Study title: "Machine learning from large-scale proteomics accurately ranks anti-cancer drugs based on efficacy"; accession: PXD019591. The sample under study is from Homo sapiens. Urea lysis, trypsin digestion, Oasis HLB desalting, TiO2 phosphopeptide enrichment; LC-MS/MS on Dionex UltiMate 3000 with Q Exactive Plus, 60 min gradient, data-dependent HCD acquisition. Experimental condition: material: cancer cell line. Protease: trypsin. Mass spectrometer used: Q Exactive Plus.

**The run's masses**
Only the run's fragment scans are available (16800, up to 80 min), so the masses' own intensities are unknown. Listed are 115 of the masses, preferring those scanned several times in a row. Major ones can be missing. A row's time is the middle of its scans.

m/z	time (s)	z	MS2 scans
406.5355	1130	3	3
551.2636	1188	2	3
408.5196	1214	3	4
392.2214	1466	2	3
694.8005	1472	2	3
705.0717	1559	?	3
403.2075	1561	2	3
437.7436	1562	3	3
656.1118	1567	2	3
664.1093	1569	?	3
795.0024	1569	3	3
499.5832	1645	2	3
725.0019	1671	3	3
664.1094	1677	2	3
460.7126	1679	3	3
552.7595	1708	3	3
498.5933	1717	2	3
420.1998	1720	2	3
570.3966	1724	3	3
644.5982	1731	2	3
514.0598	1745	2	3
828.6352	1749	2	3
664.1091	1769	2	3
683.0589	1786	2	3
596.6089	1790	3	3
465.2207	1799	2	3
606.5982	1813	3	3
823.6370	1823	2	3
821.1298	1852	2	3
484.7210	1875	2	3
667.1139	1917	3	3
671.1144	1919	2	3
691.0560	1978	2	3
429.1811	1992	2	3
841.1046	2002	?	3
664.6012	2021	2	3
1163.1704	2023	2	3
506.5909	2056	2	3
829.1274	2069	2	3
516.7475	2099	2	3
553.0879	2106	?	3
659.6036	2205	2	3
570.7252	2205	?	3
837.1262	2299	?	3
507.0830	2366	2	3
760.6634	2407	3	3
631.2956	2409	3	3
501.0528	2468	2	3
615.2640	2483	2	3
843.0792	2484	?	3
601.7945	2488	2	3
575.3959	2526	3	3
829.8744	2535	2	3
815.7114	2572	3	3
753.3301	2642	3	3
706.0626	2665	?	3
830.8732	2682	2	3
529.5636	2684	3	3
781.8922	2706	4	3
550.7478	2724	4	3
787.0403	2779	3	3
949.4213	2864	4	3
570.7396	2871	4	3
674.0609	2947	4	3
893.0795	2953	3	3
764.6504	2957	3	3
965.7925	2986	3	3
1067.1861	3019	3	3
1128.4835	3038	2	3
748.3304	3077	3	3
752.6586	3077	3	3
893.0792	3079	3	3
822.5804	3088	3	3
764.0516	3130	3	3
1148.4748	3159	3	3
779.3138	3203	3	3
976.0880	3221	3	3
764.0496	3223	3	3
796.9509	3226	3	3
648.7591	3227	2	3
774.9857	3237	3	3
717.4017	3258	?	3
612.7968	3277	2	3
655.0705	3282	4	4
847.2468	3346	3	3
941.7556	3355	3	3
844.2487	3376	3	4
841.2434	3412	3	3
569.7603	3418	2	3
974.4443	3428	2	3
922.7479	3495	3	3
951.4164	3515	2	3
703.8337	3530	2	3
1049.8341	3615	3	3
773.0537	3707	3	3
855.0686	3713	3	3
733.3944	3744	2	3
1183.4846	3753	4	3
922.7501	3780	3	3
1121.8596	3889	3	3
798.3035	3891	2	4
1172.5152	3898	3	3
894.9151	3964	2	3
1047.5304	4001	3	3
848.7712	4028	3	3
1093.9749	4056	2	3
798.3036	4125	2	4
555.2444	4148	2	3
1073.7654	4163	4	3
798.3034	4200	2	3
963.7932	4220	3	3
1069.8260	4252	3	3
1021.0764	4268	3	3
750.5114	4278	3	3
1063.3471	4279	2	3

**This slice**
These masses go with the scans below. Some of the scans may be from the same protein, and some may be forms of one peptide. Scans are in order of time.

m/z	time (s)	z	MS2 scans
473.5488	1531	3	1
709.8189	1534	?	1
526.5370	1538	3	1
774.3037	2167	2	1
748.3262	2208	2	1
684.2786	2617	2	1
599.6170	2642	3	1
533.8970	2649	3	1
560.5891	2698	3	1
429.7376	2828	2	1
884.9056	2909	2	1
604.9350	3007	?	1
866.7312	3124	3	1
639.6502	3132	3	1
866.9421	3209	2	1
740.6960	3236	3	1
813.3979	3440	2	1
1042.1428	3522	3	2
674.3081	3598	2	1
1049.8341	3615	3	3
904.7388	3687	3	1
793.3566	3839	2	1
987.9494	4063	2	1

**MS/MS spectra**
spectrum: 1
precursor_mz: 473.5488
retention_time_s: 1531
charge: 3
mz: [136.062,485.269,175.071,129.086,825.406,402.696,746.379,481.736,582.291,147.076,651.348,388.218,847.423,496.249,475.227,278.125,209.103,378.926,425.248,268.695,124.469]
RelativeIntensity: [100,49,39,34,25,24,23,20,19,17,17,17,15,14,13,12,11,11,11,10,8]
Interpreted peaks:
* 388.218 = y4
* 485.269 = y5 +P
* 175.071 = b2 +SS
* 496.249 = b5 +IAH
* 651.348 = y7-H3PO4
* 825.406 = y9-H3PO4
* 481.736 = y10-H3PO4++
* 147.076 = a2
* 209.103 = internal-AH
Potential peptides:
1. SSIAHSSPS[Phospho]PPGSK 60%
2. SSIAHSS[Phospho]PSPPGSK 25%
The fragments leave the site open.

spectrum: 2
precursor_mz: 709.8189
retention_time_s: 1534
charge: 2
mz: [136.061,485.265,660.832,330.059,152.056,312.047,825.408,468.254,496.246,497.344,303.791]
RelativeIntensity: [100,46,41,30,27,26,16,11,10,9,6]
Interpreted peaks:
* 485.265 = y5
* 496.246 = b5
* 468.254 = y5-NH3
* 825.408 = y9-H3PO4
* 660.832 = p-H3PO4++
Potential peptides:
1. SSIAHSSPS[Phospho]PPGSK 25%
2. SSIAHSS[Phospho]PSPPGSK 25%
3. SSIAHS[Phospho]SPSPPGSK 10%
The fragments leave the site open.

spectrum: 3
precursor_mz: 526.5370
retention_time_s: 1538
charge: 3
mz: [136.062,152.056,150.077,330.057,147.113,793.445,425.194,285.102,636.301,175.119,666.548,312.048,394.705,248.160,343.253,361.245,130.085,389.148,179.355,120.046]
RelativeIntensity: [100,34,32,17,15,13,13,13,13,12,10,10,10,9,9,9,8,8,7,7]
Interpreted peaks:
* 147.113 = y1 +K
* 248.160 = y2 +T
* 361.245 = y3 +L
* 636.301 = y5 +C[Carbamidomethyl]D
* 285.102 = b2 +M[Oxidation]H
* 130.085 = y1-NH3
* 425.194 = y8-H3PO4++
* 120.046 = a1
* 389.148 = internal-C[Carbamidomethyl]DL
Potential peptides:
1. M[Oxidation]HSTGTGS[Phospho]SC[Carbamidomethyl]DLTK 30%
2. M[Oxidation]HS[Phospho]TGTGSSC[Carbamidomethyl]DLTK 20%
3. M[Oxidation]HSTGTGSS[Phospho]C[Carbamidomethyl]DLTK 15%
4. M[Oxidation]HSTGT[Phospho]GSSC[Carbamidomethyl]DLTK 10%
The fragments leave the site open.

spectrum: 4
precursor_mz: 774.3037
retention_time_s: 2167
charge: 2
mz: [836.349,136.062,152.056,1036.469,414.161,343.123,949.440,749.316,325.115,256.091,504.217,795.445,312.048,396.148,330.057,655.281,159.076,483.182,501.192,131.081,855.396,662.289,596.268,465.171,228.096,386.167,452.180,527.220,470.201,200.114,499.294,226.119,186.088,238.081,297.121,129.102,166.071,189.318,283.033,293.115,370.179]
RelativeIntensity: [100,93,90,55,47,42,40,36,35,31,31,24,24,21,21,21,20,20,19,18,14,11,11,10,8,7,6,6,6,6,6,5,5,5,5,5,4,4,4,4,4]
Interpreted peaks:
* 504.217 = y4
* 662.289 = y6 +GT
* 749.316 = y7 +S
* 836.349 = y8 +S
* 949.440 = y9 +I
* 1036.469 = y10 +S
* 159.076 = b2 +SA
* 293.115 = y2-NH3
* 228.096 = b3-H3PO4
* 343.123 = b4-H3PO4
* 414.161 = b5-H3PO4
* 501.192 = b6-H3PO4
* 131.081 = a2
* 186.088 = internal-GQ
* 283.033 = internal-S[Phospho]D
Potential peptides:
1. SAS[Phospho]DASISSGTHGQY 90%
2. S[Phospho]ASDASISSGTHGQY 5%
The fragments leave the site open.

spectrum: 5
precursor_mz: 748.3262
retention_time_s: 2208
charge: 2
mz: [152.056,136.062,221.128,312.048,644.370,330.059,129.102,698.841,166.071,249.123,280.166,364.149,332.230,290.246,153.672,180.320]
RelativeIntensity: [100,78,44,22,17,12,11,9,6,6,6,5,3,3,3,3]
Interpreted peaks:
* 332.230 = y3 +GKK
* 644.370 = y6 +PNT
* 249.123 = b2 +TF
* 364.149 = b3 +D
* 129.102 = y1-H2O
* 221.128 = a2
Potential peptides:
1. TFDSSFS[Phospho]PNTGKK 50%
2. TFDSS[Phospho]FSPNTGKK 15%
3. TFDS[Phospho]SFSPNTGKK 15%
The fragments leave the site open.

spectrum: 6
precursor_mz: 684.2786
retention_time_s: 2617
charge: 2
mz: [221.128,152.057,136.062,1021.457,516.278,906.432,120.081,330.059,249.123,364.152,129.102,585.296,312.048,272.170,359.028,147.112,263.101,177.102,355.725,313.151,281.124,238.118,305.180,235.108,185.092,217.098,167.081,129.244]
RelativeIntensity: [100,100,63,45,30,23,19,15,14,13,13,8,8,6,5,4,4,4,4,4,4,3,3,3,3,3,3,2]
Interpreted peaks:
* 147.112 = y1 +K
* 305.180 = y3 +TG
* 516.278 = y5 +PN
* 249.123 = b2 +TF
* 364.152 = b3 +D
* 129.102 = y1-H2O
* 585.296 = y6-H3PO4
* 906.432 = y9-H3PO4
* 1021.457 = y10-H3PO4
* 221.128 = a2
* 217.098 = internal-SF-H2O
* 235.108 = internal-SF
* 263.101 = internal-FD
* 313.151 = internal-PNT
* 120.081 = imm. F
Potential peptides:
1. TFDSSFS[Phospho]PNTGK 80%
2. TFDSS[Phospho]FSPNTGK 5%
The fragments leave the site open.

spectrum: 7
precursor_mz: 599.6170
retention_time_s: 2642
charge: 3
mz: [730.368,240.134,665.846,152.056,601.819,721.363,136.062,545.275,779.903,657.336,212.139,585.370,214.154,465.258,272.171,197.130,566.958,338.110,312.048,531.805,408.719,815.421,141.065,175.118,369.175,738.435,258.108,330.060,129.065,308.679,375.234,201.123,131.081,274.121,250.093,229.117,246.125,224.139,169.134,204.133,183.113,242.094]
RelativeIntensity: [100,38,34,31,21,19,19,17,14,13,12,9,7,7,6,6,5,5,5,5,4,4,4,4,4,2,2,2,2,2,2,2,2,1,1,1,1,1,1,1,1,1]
Interpreted peaks:
* 175.118 = y1 +R
* 272.171 = y2 +P
* 308.679 = y5++ +STR
* 408.719 = y7++ +AE
* 465.258 = y8++ +L
* 545.275 = y9++ +C[Carbamidomethyl]
* 601.819 = y10++ +L
* 665.846 = y11++ +Q
* 730.368 = y12++ +E
* 779.903 = y13++ +V
* 815.421 = y14++ +A
* 338.110 = b3 +S[Phospho]AV
* 657.336 = y11-NH3++
* 721.363 = y12-H2O++
* 141.065 = b2-H3PO4
* 240.134 = b3-H3PO4
* 369.175 = b4-H3PO4
* 566.958 = p-H3PO4+++
* 201.123 = internal-VE-CO
* 229.117 = internal-VE
* 246.125 = internal-LC[Carbamidomethyl]-CO
* 258.108 = internal-EQ
* 274.121 = internal-LC[Carbamidomethyl]
Potential peptides:
1. S[Phospho]AVEQLC[Carbamidomethyl]LAESTRPR 99%

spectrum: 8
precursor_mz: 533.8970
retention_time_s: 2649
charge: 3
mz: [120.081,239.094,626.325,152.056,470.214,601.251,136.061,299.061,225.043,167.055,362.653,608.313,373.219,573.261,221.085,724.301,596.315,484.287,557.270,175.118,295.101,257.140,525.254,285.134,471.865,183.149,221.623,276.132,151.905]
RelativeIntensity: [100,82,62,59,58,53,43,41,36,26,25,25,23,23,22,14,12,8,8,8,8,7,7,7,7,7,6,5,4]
Interpreted peaks:
* 175.118 = y1 +R
* 373.219 = y3 +PT
* 724.301 = y6 +PSS[Phospho]
* 362.653 = y6++
* 285.134 = b2 +HF
* 470.214 = b4 +NA
* 601.251 = b5 +M
* 221.623 = y4-H3PO4++
* 626.325 = y6-H3PO4
* 257.140 = a2
* 573.261 = a5
* 276.132 = internal-FQ
* 120.081 = imm. F
Potential peptides:
1. HFNAMFQPSS[Phospho]PTR 80%
2. HFNAMFQPS[Phospho]SPTR 15%
The fragments leave the site open.

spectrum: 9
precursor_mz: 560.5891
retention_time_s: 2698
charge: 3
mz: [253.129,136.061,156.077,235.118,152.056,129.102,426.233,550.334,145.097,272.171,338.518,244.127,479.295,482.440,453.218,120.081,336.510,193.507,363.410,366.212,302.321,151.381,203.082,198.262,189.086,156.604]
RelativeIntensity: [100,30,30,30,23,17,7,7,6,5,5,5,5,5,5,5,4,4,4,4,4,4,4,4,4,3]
Interpreted peaks:
* 156.077 = y1 +H
* 253.129 = y2 +P
* 366.212 = y3 +I
* 479.295 = y4 +I
* 550.334 = y5 +A
* 244.127 = b2 +KD
* 235.118 = y2-H2O
* 426.233 = b4-H3PO4
* 189.086 = internal-ST
Potential peptides:
1. KDS[Phospho]LESDSSTAIIPH 40%
2. KDSLESDS[Phospho]STAIIPH 20%
3. KDSLES[Phospho]DSSTAIIPH 15%
4. KDSLESDSS[Phospho]TAIIPH 15%
The fragments leave the site open.

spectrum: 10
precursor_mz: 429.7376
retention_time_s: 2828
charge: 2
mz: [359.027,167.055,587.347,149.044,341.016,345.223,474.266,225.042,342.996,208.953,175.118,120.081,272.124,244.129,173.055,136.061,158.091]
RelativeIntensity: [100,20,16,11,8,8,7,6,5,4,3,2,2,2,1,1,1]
Interpreted peaks:
* 175.118 = y1 +R
* 474.266 = y4 +GLE
* 587.347 = y5 +I
* 173.055 = b2 +GD
* 272.124 = b3 +V
* 158.091 = y1-NH3
* 244.129 = a3
Potential peptides:
1. GDVIGLER 98%

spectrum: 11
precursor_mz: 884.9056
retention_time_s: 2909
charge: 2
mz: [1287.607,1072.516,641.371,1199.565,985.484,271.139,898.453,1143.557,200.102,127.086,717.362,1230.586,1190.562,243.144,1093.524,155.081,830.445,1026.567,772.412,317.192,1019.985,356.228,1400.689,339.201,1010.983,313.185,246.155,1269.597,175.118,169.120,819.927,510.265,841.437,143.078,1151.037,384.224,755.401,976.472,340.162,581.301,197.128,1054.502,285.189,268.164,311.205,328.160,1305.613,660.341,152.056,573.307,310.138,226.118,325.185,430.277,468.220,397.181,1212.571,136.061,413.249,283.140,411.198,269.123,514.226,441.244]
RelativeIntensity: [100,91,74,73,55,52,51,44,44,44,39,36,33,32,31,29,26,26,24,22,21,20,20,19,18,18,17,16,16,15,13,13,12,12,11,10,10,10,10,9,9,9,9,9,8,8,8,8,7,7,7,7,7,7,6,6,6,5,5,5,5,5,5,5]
Interpreted peaks:
* 175.118 = y1 +R
* 246.155 = y2 +A
* 317.192 = y3 +A
* 430.277 = y4 +L
* 641.371 = y6 +PN
* 772.412 = y7 +M
* 200.102 = b3 +AAG
* 271.139 = b4 +A
* 384.224 = b5 +L
* 441.244 = b6 +G
* 413.249 = y4-NH3
* 841.437 = y8-H3PO4
* 898.453 = y9-H3PO4
* 985.484 = y10-H3PO4
* 1072.516 = y11-H3PO4
* 1143.557 = y12-H3PO4
* 1230.586 = y13-H3PO4
* 1287.607 = y14-H3PO4
* 1400.689 = y15-H3PO4
* 510.265 = b7-H2O
* 581.301 = b8-H2O
* 243.144 = a4
* 356.228 = a5
* 313.185 = internal-AGAL
* 325.185 = internal-PNL
Potential peptides:
1. AAGALGSASSGS[Phospho]MPNLAAR 98%

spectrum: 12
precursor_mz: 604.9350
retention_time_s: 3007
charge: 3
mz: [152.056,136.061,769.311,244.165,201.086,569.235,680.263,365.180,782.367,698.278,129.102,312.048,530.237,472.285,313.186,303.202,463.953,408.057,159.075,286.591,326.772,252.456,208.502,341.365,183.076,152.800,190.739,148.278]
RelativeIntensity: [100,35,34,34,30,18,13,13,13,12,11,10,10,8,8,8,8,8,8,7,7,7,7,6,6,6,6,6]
Interpreted peaks:
* 244.165 = y2 +PK
* 569.235 = y5 +ASS[Phospho]
* 698.278 = y6 +E
* 769.311 = y7 +A
* 159.075 = b2 +AS
* 129.102 = y1-H2O
* 313.186 = y3-H3PO4
* 680.263 = y6-H2O
Potential peptides:
1. ASLGSLEGEAEAEASS[Phospho]PK 85%

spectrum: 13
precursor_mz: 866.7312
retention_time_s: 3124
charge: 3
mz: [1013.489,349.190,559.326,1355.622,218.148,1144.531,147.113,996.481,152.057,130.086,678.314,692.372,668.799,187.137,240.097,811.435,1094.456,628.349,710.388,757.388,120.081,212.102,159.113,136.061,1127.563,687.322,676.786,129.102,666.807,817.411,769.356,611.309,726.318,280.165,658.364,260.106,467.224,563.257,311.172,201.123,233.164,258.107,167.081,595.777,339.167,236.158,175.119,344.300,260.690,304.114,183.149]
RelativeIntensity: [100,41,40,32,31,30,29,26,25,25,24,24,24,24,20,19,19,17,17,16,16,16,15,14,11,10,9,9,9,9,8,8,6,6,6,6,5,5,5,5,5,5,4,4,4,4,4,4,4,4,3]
Interpreted peaks:
* 147.113 = y1 +K
* 218.148 = y2 +A
* 349.190 = y3 +M
* 559.326 = y5 +PI
* 280.165 = y5++
* 726.318 = y6 +S[Phospho]
* 611.309 = b6
* 710.388 = b7 +V
* 811.435 = b8 +T
* 1013.489 = b10 +SD
* 1144.531 = b11 +M
* 687.322 = b13++ +QT
* 129.102 = y1-H2O
* 130.086 = y1-NH3
* 201.123 = y2-NH3
* 628.349 = y6-H3PO4
* 757.388 = y7-H3PO4
* 1094.456 = y9-H2O
* 1127.563 = y10-H3PO4
* 692.372 = b7-H2O
* 1355.622 = b13-H2O
* 678.314 = b13-H2O++
* 159.113 = a2
* 240.097 = internal-EQ-H2O
* 258.107 = internal-EQ
* 260.106 = internal-MQ
* 304.114 = internal-TSD
Potential peptides:
1. SVISHSVTSDMQTIEQES[Phospho]PIMAK 99%

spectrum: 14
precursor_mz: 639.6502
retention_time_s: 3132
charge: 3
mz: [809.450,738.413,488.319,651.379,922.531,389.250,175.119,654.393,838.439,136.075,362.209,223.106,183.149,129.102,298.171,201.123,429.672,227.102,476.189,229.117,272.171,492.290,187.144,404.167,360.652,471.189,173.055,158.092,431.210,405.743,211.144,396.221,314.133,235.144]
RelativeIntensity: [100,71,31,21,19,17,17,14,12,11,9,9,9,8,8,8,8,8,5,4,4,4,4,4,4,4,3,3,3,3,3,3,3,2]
Interpreted peaks:
* 175.119 = y1 +R
* 389.250 = y3 +TL
* 488.319 = y4 +V
* 651.379 = y5 +Y
* 738.413 = y6 +S
* 809.450 = y7 +A
* 922.531 = y8 +I
* 360.652 = b6++
* 404.167 = b7++ +S
* 158.092 = y1-NH3
* 396.221 = b4-H3PO4
* 476.189 = b4-H2O
* 201.123 = internal-VT
* 227.102 = internal-PE
* 314.133 = internal-PES
* 136.075 = imm. Y
Potential peptides:
1. KS[Phospho]PTPESSTIASYVTLR 85%
2. KSPT[Phospho]PESSTIASYVTLR 15%
The fragments leave the site open.

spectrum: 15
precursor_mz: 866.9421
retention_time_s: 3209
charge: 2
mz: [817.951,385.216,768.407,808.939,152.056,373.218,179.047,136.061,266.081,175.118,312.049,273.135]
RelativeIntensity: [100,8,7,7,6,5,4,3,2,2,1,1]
Interpreted peaks:
* 175.118 = y1 +R
* 373.218 = y3 +PT
* 385.216 = b3 +RID
* 817.951 = p-H3PO4++
Potential peptides:
1. RIDFIPVSPAPS[Phospho]PTR 30%
2. RIDFIPVS[Phospho]PAPSPTR 30%
The fragments leave the site open.

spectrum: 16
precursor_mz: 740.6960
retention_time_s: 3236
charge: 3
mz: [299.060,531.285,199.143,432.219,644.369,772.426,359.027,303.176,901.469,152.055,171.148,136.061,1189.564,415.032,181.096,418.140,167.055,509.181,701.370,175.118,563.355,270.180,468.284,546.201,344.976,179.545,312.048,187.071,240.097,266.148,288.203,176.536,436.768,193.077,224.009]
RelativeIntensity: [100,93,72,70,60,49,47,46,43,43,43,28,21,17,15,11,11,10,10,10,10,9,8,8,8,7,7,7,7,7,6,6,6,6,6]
Interpreted peaks:
* 175.118 = y1 +R
* 303.176 = y3 +AG
* 432.219 = y4 +E
* 531.285 = y5 +V
* 266.148 = y5++
* 644.369 = y6 +L
* 772.426 = y7 +Q
* 901.469 = y8 +E
* 1189.564 = y10 +C[Carbamidomethyl]Q
* 199.143 = b2 +VV
* 270.180 = b3 +A
* 468.284 = b5 +PT
* 563.355 = b6-H2O
* 171.148 = a2
* 418.140 = internal-C[Carbamidomethyl]QE
Potential peptides:
1. VVAPTISS[Phospho]PVC[Carbamidomethyl]QEQLVEAGR 70%
2. VVAPTIS[Phospho]SPVC[Carbamidomethyl]QEQLVEAGR 20%
3. VVAPT[Phospho]ISSPVC[Carbamidomethyl]QEQLVEAGR 5%
The fragments leave the site open.

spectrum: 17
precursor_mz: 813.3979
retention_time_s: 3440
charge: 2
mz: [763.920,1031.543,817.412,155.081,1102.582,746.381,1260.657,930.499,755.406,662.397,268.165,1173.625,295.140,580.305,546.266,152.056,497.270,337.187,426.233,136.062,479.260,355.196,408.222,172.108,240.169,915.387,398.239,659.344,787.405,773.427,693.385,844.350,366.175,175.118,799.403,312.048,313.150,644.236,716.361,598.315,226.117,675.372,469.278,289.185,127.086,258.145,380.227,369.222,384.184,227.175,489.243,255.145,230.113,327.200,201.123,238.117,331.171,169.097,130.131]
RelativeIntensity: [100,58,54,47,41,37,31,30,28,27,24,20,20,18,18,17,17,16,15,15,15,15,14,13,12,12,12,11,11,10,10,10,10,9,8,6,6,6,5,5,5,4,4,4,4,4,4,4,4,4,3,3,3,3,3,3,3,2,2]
Interpreted peaks:
* 175.118 = y1 +R
* 644.236 = y6
* 844.350 = y8 +SL
* 915.387 = y9 +A
* 155.081 = b2 +PG
* 268.165 = b3 +L
* 355.196 = b4 +S
* 426.233 = b5 +A
* 497.270 = b6 +A
* 598.315 = b7 +T
* 331.171 = y3-H3PO4
* 489.243 = y5-H3PO4
* 546.266 = y6-H3PO4
* 659.344 = y7-H3PO4
* 746.381 = y8-H3PO4
* 817.412 = y9-H3PO4
* 930.499 = y10-H3PO4
* 1031.543 = y11-H3PO4
* 1102.582 = y12-H3PO4
* 1173.625 = y13-H3PO4
* 1260.657 = y14-H3PO4
* 337.187 = b4-H2O
* 408.222 = b5-H2O
* 479.260 = b6-H2O
* 580.305 = b7-H2O
* 693.385 = b8-H2O
* 127.086 = a2
* 240.169 = a3
* 327.200 = a4
* 398.239 = a5
* 469.278 = a6
* 201.123 = internal-LS
* 230.113 = internal-SAA
* 258.145 = internal-GLS
Potential peptides:
1. PGLSAATLASLGGTS[Phospho]SR 45%
2. PGLSAATLASLGGTSS[Phospho]R 45%
3. PGLSAATLASLGGT[Phospho]SSR 10%
The fragments leave the site open.

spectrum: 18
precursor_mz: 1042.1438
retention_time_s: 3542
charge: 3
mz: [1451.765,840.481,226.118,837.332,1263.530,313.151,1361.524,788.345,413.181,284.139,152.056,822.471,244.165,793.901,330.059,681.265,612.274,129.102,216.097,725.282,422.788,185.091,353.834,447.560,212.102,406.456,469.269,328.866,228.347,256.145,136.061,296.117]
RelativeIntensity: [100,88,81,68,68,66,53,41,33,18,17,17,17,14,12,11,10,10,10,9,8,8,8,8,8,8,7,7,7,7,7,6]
Interpreted peaks:
* 244.165 = y2 +PK
* 1361.524 = y13
* 681.265 = y13++
* 837.332 = y16++ +PQS
* 840.481 = b8
* 469.269 = b9++ +P
* 129.102 = y1-H2O
* 788.345 = y8-H2O
* 822.471 = b8-H2O
* 185.091 = internal-PS
* 216.097 = internal-QS
* 226.118 = internal-PQ
* 256.145 = internal-PW-CO
* 284.139 = internal-PW
* 313.151 = internal-PQS
* 413.181 = internal-PWE
* 612.274 = internal-PWEGAA
Potential peptides:
1. KPSLVSDLPWEGAAPQSPSFS[Phospho]GSEDSGSPK 25%
2. KPSLVSDLPWEGAAPQSPSFSGSEDSGS[Phospho]PK 20%
3. KPSLVSDLPWEGAAPQSPSFSGSEDS[Phospho]GSPK 5%
The fragments leave the site open.

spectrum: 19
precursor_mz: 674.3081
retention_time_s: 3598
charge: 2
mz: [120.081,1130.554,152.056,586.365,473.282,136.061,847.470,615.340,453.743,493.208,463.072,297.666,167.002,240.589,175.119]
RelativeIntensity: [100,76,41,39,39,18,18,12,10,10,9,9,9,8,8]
Interpreted peaks:
* 175.119 = y1 +R
* 473.282 = y4 +GIQ
* 586.365 = y5 +I
* 847.470 = y7 +NF
* 120.081 = imm. F
Potential peptides:
1. FS[Phospho]ADNFIGIQR 90%

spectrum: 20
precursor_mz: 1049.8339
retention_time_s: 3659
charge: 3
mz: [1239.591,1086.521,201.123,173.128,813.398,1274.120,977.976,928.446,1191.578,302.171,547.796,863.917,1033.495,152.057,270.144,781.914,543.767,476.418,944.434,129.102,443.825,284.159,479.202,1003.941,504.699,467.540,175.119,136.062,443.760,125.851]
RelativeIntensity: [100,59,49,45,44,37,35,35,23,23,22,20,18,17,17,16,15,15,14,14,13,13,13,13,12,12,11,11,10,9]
Interpreted peaks:
* 175.119 = y1 +R
* 1086.521 = y9
* 543.767 = y9++
* 813.398 = y14++
* 863.917 = y15++ +T
* 928.446 = y16++ +E
* 977.976 = y17++ +V
* 1191.578 = y21++
* 201.123 = b2 +TV
* 1033.495 = y18-NH3++
* 270.144 = b3-H2O
* 173.128 = a2
Potential peptides:
1. TVSLT[Phospho]PSPTTQVETPDLVDHDNTSPLFR 40%
2. TVSLTPS[Phospho]PTTQVETPDLVDHDNTSPLFR 30%
3. TVS[Phospho]LTPSPTTQVETPDLVDHDNTSPLFR 15%
The fragments leave the site open.

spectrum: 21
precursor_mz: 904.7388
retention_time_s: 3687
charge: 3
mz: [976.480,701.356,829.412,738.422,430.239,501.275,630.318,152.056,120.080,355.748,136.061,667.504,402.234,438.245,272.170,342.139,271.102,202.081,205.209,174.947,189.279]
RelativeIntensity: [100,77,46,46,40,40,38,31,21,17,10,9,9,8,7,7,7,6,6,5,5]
Interpreted peaks:
* 430.239 = y4
* 501.275 = y5 +A
* 630.318 = y6 +E
* 701.356 = y7 +A
* 829.412 = y8 +Q
* 976.480 = y9 +F
* 202.081 = b2 +SN
* 271.102 = b3-H3PO4
* 342.139 = b4-H3PO4
* 120.080 = imm. F
Potential peptides:
1. SNS[Phospho]APLIHGLSDTS[Phospho]PVFQAEAPSAR 30%
2. SNSAPLIHGLS[Phospho]DTS[Phospho]PVFQAEAPSAR 15%
3. SNSAPLIHGLSDT[Phospho]S[Phospho]PVFQAEAPSAR 15%
4. S[Phospho]NSAPLIHGLSDTS[Phospho]PVFQAEAPSAR 10%
The fragments leave the site open.

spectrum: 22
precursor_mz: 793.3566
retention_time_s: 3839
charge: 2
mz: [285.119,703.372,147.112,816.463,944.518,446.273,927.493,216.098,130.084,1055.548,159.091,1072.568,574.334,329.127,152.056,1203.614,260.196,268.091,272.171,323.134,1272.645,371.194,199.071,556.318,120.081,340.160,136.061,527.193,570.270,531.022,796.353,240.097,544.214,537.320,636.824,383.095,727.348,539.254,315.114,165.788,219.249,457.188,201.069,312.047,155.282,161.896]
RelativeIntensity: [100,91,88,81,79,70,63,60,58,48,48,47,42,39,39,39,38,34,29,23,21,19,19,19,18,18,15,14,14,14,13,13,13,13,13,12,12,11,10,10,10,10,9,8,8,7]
Interpreted peaks:
* 147.112 = y1 +K
* 260.196 = y2 +I
* 446.273 = y3 +W
* 574.334 = y4 +Q
* 703.372 = y5 +E
* 816.463 = y6 +L
* 944.518 = y7 +Q
* 1072.568 = y8 +Q
* 1203.614 = y9 +M
* 216.098 = b2 +TN
* 383.095 = b3 +S[Phospho]
* 130.084 = y1-NH3
* 927.493 = y7-NH3
* 1055.548 = y8-NH3
* 1272.645 = y10-H3PO4
* 636.824 = y10-H3PO4++
* 199.071 = b2-NH3
* 285.119 = b3-H3PO4
* 544.214 = b5-H3PO4
* 371.194 = internal-QLE
* 159.091 = imm. W
Potential peptides:
1. TNS[Phospho]MQQLEQWIK 99%

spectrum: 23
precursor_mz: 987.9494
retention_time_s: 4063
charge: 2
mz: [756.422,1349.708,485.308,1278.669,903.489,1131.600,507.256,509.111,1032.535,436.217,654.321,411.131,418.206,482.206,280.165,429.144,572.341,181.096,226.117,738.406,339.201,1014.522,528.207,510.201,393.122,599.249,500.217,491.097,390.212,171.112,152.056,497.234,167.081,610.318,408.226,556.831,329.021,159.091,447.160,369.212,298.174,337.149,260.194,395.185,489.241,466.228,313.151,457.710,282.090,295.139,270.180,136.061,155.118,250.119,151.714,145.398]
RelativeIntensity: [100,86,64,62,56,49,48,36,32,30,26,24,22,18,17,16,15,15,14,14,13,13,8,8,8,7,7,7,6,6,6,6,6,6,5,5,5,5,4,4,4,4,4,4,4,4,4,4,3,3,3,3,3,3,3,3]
Interpreted peaks: -
Potential peptides: no peptide assigned

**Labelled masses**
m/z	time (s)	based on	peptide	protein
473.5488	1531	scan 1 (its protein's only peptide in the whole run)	SSIAHSSPS[Phospho]PPGSK (site uncertain)	TOX2 (rests on one peptide)
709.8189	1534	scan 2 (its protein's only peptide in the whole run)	SSIAHSSPS[Phospho]PPGSK (only a guess)	TOX2, if the peptide is right (rests on one peptide)
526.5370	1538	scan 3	M[Oxidation]HSTGTGS[Phospho]SC[Carbamidomethyl]DLTK (only a guess)	ARHGAP31, if the peptide is right
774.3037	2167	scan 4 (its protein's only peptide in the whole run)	SAS[Phospho]DASISSGTHGQY (site uncertain)	SYNJ2 (rests on one peptide)
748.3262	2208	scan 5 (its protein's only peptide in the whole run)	TFDSSFS[Phospho]PNTGKK (uncertain)	VDAC1, if the peptide is right (rests on one peptide)
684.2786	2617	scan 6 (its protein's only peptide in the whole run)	TFDSSFS[Phospho]PNTGK (site uncertain)	VDAC1 (rests on one peptide)
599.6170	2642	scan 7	S[Phospho]AVEQLC[Carbamidomethyl]LAESTRPR	PLEKHA5
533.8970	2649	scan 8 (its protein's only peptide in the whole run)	HFNAMFQPSS[Phospho]PTR (site uncertain)	GTF3C2 (rests on one peptide)
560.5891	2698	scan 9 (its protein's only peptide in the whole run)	KDS[Phospho]LESDSSTAIIPH (site uncertain)	SUFU (rests on one peptide)
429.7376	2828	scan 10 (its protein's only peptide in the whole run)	GDVIGLER	IFT172 (rests on one peptide)
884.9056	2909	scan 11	AAGALGSASSGS[Phospho]MPNLAAR	FRMD4A
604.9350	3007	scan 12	ASLGSLEGEAEAEASS[Phospho]PK	AHNAK
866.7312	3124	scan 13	SVISHSVTSDMQTIEQES[Phospho]PIMAK	ARFGAP3
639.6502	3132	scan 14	KS[Phospho]PTPESSTIASYVTLR (site uncertain)	PLEKHA5
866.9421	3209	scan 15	RIDFIPVSPAPS[Phospho]PTR (only a guess)	PABIR1, if the peptide is right
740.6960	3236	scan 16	VVAPTISS[Phospho]PVC[Carbamidomethyl]QEQLVEAGR (site uncertain)	TLN1
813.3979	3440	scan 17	PGLSAATLASLGGTS[Phospho]SR (site uncertain)	LRRFIP1
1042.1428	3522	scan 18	KPSLVSDLPWEGAAPQSPSFS[Phospho]GSEDSGSPK (only a guess)	SNTB2, if the peptide is right
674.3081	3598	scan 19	FS[Phospho]ADNFIGIQR	CCNYL1
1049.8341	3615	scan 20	TVSLT[Phospho]PSPTTQVETPDLVDHDNTSPLFR (site uncertain)	PTPN12
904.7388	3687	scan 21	SNS[Phospho]APLIHGLSDTS[Phospho]PVFQAEAPSAR (only a guess)	PABIR1, if the peptide is right
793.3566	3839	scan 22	TNS[Phospho]MQQLEQWIK	PLEKHA5
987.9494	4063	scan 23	unlabelled	-

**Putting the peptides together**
- Scans 7, 14 and 22: 3 peptides of Pleckstrin homology domain-containing family A member 5 (PLEKHA5, Q9HAU0). These scans cover residues 408-419, 854-870 and 885-899 of its 1116 residues.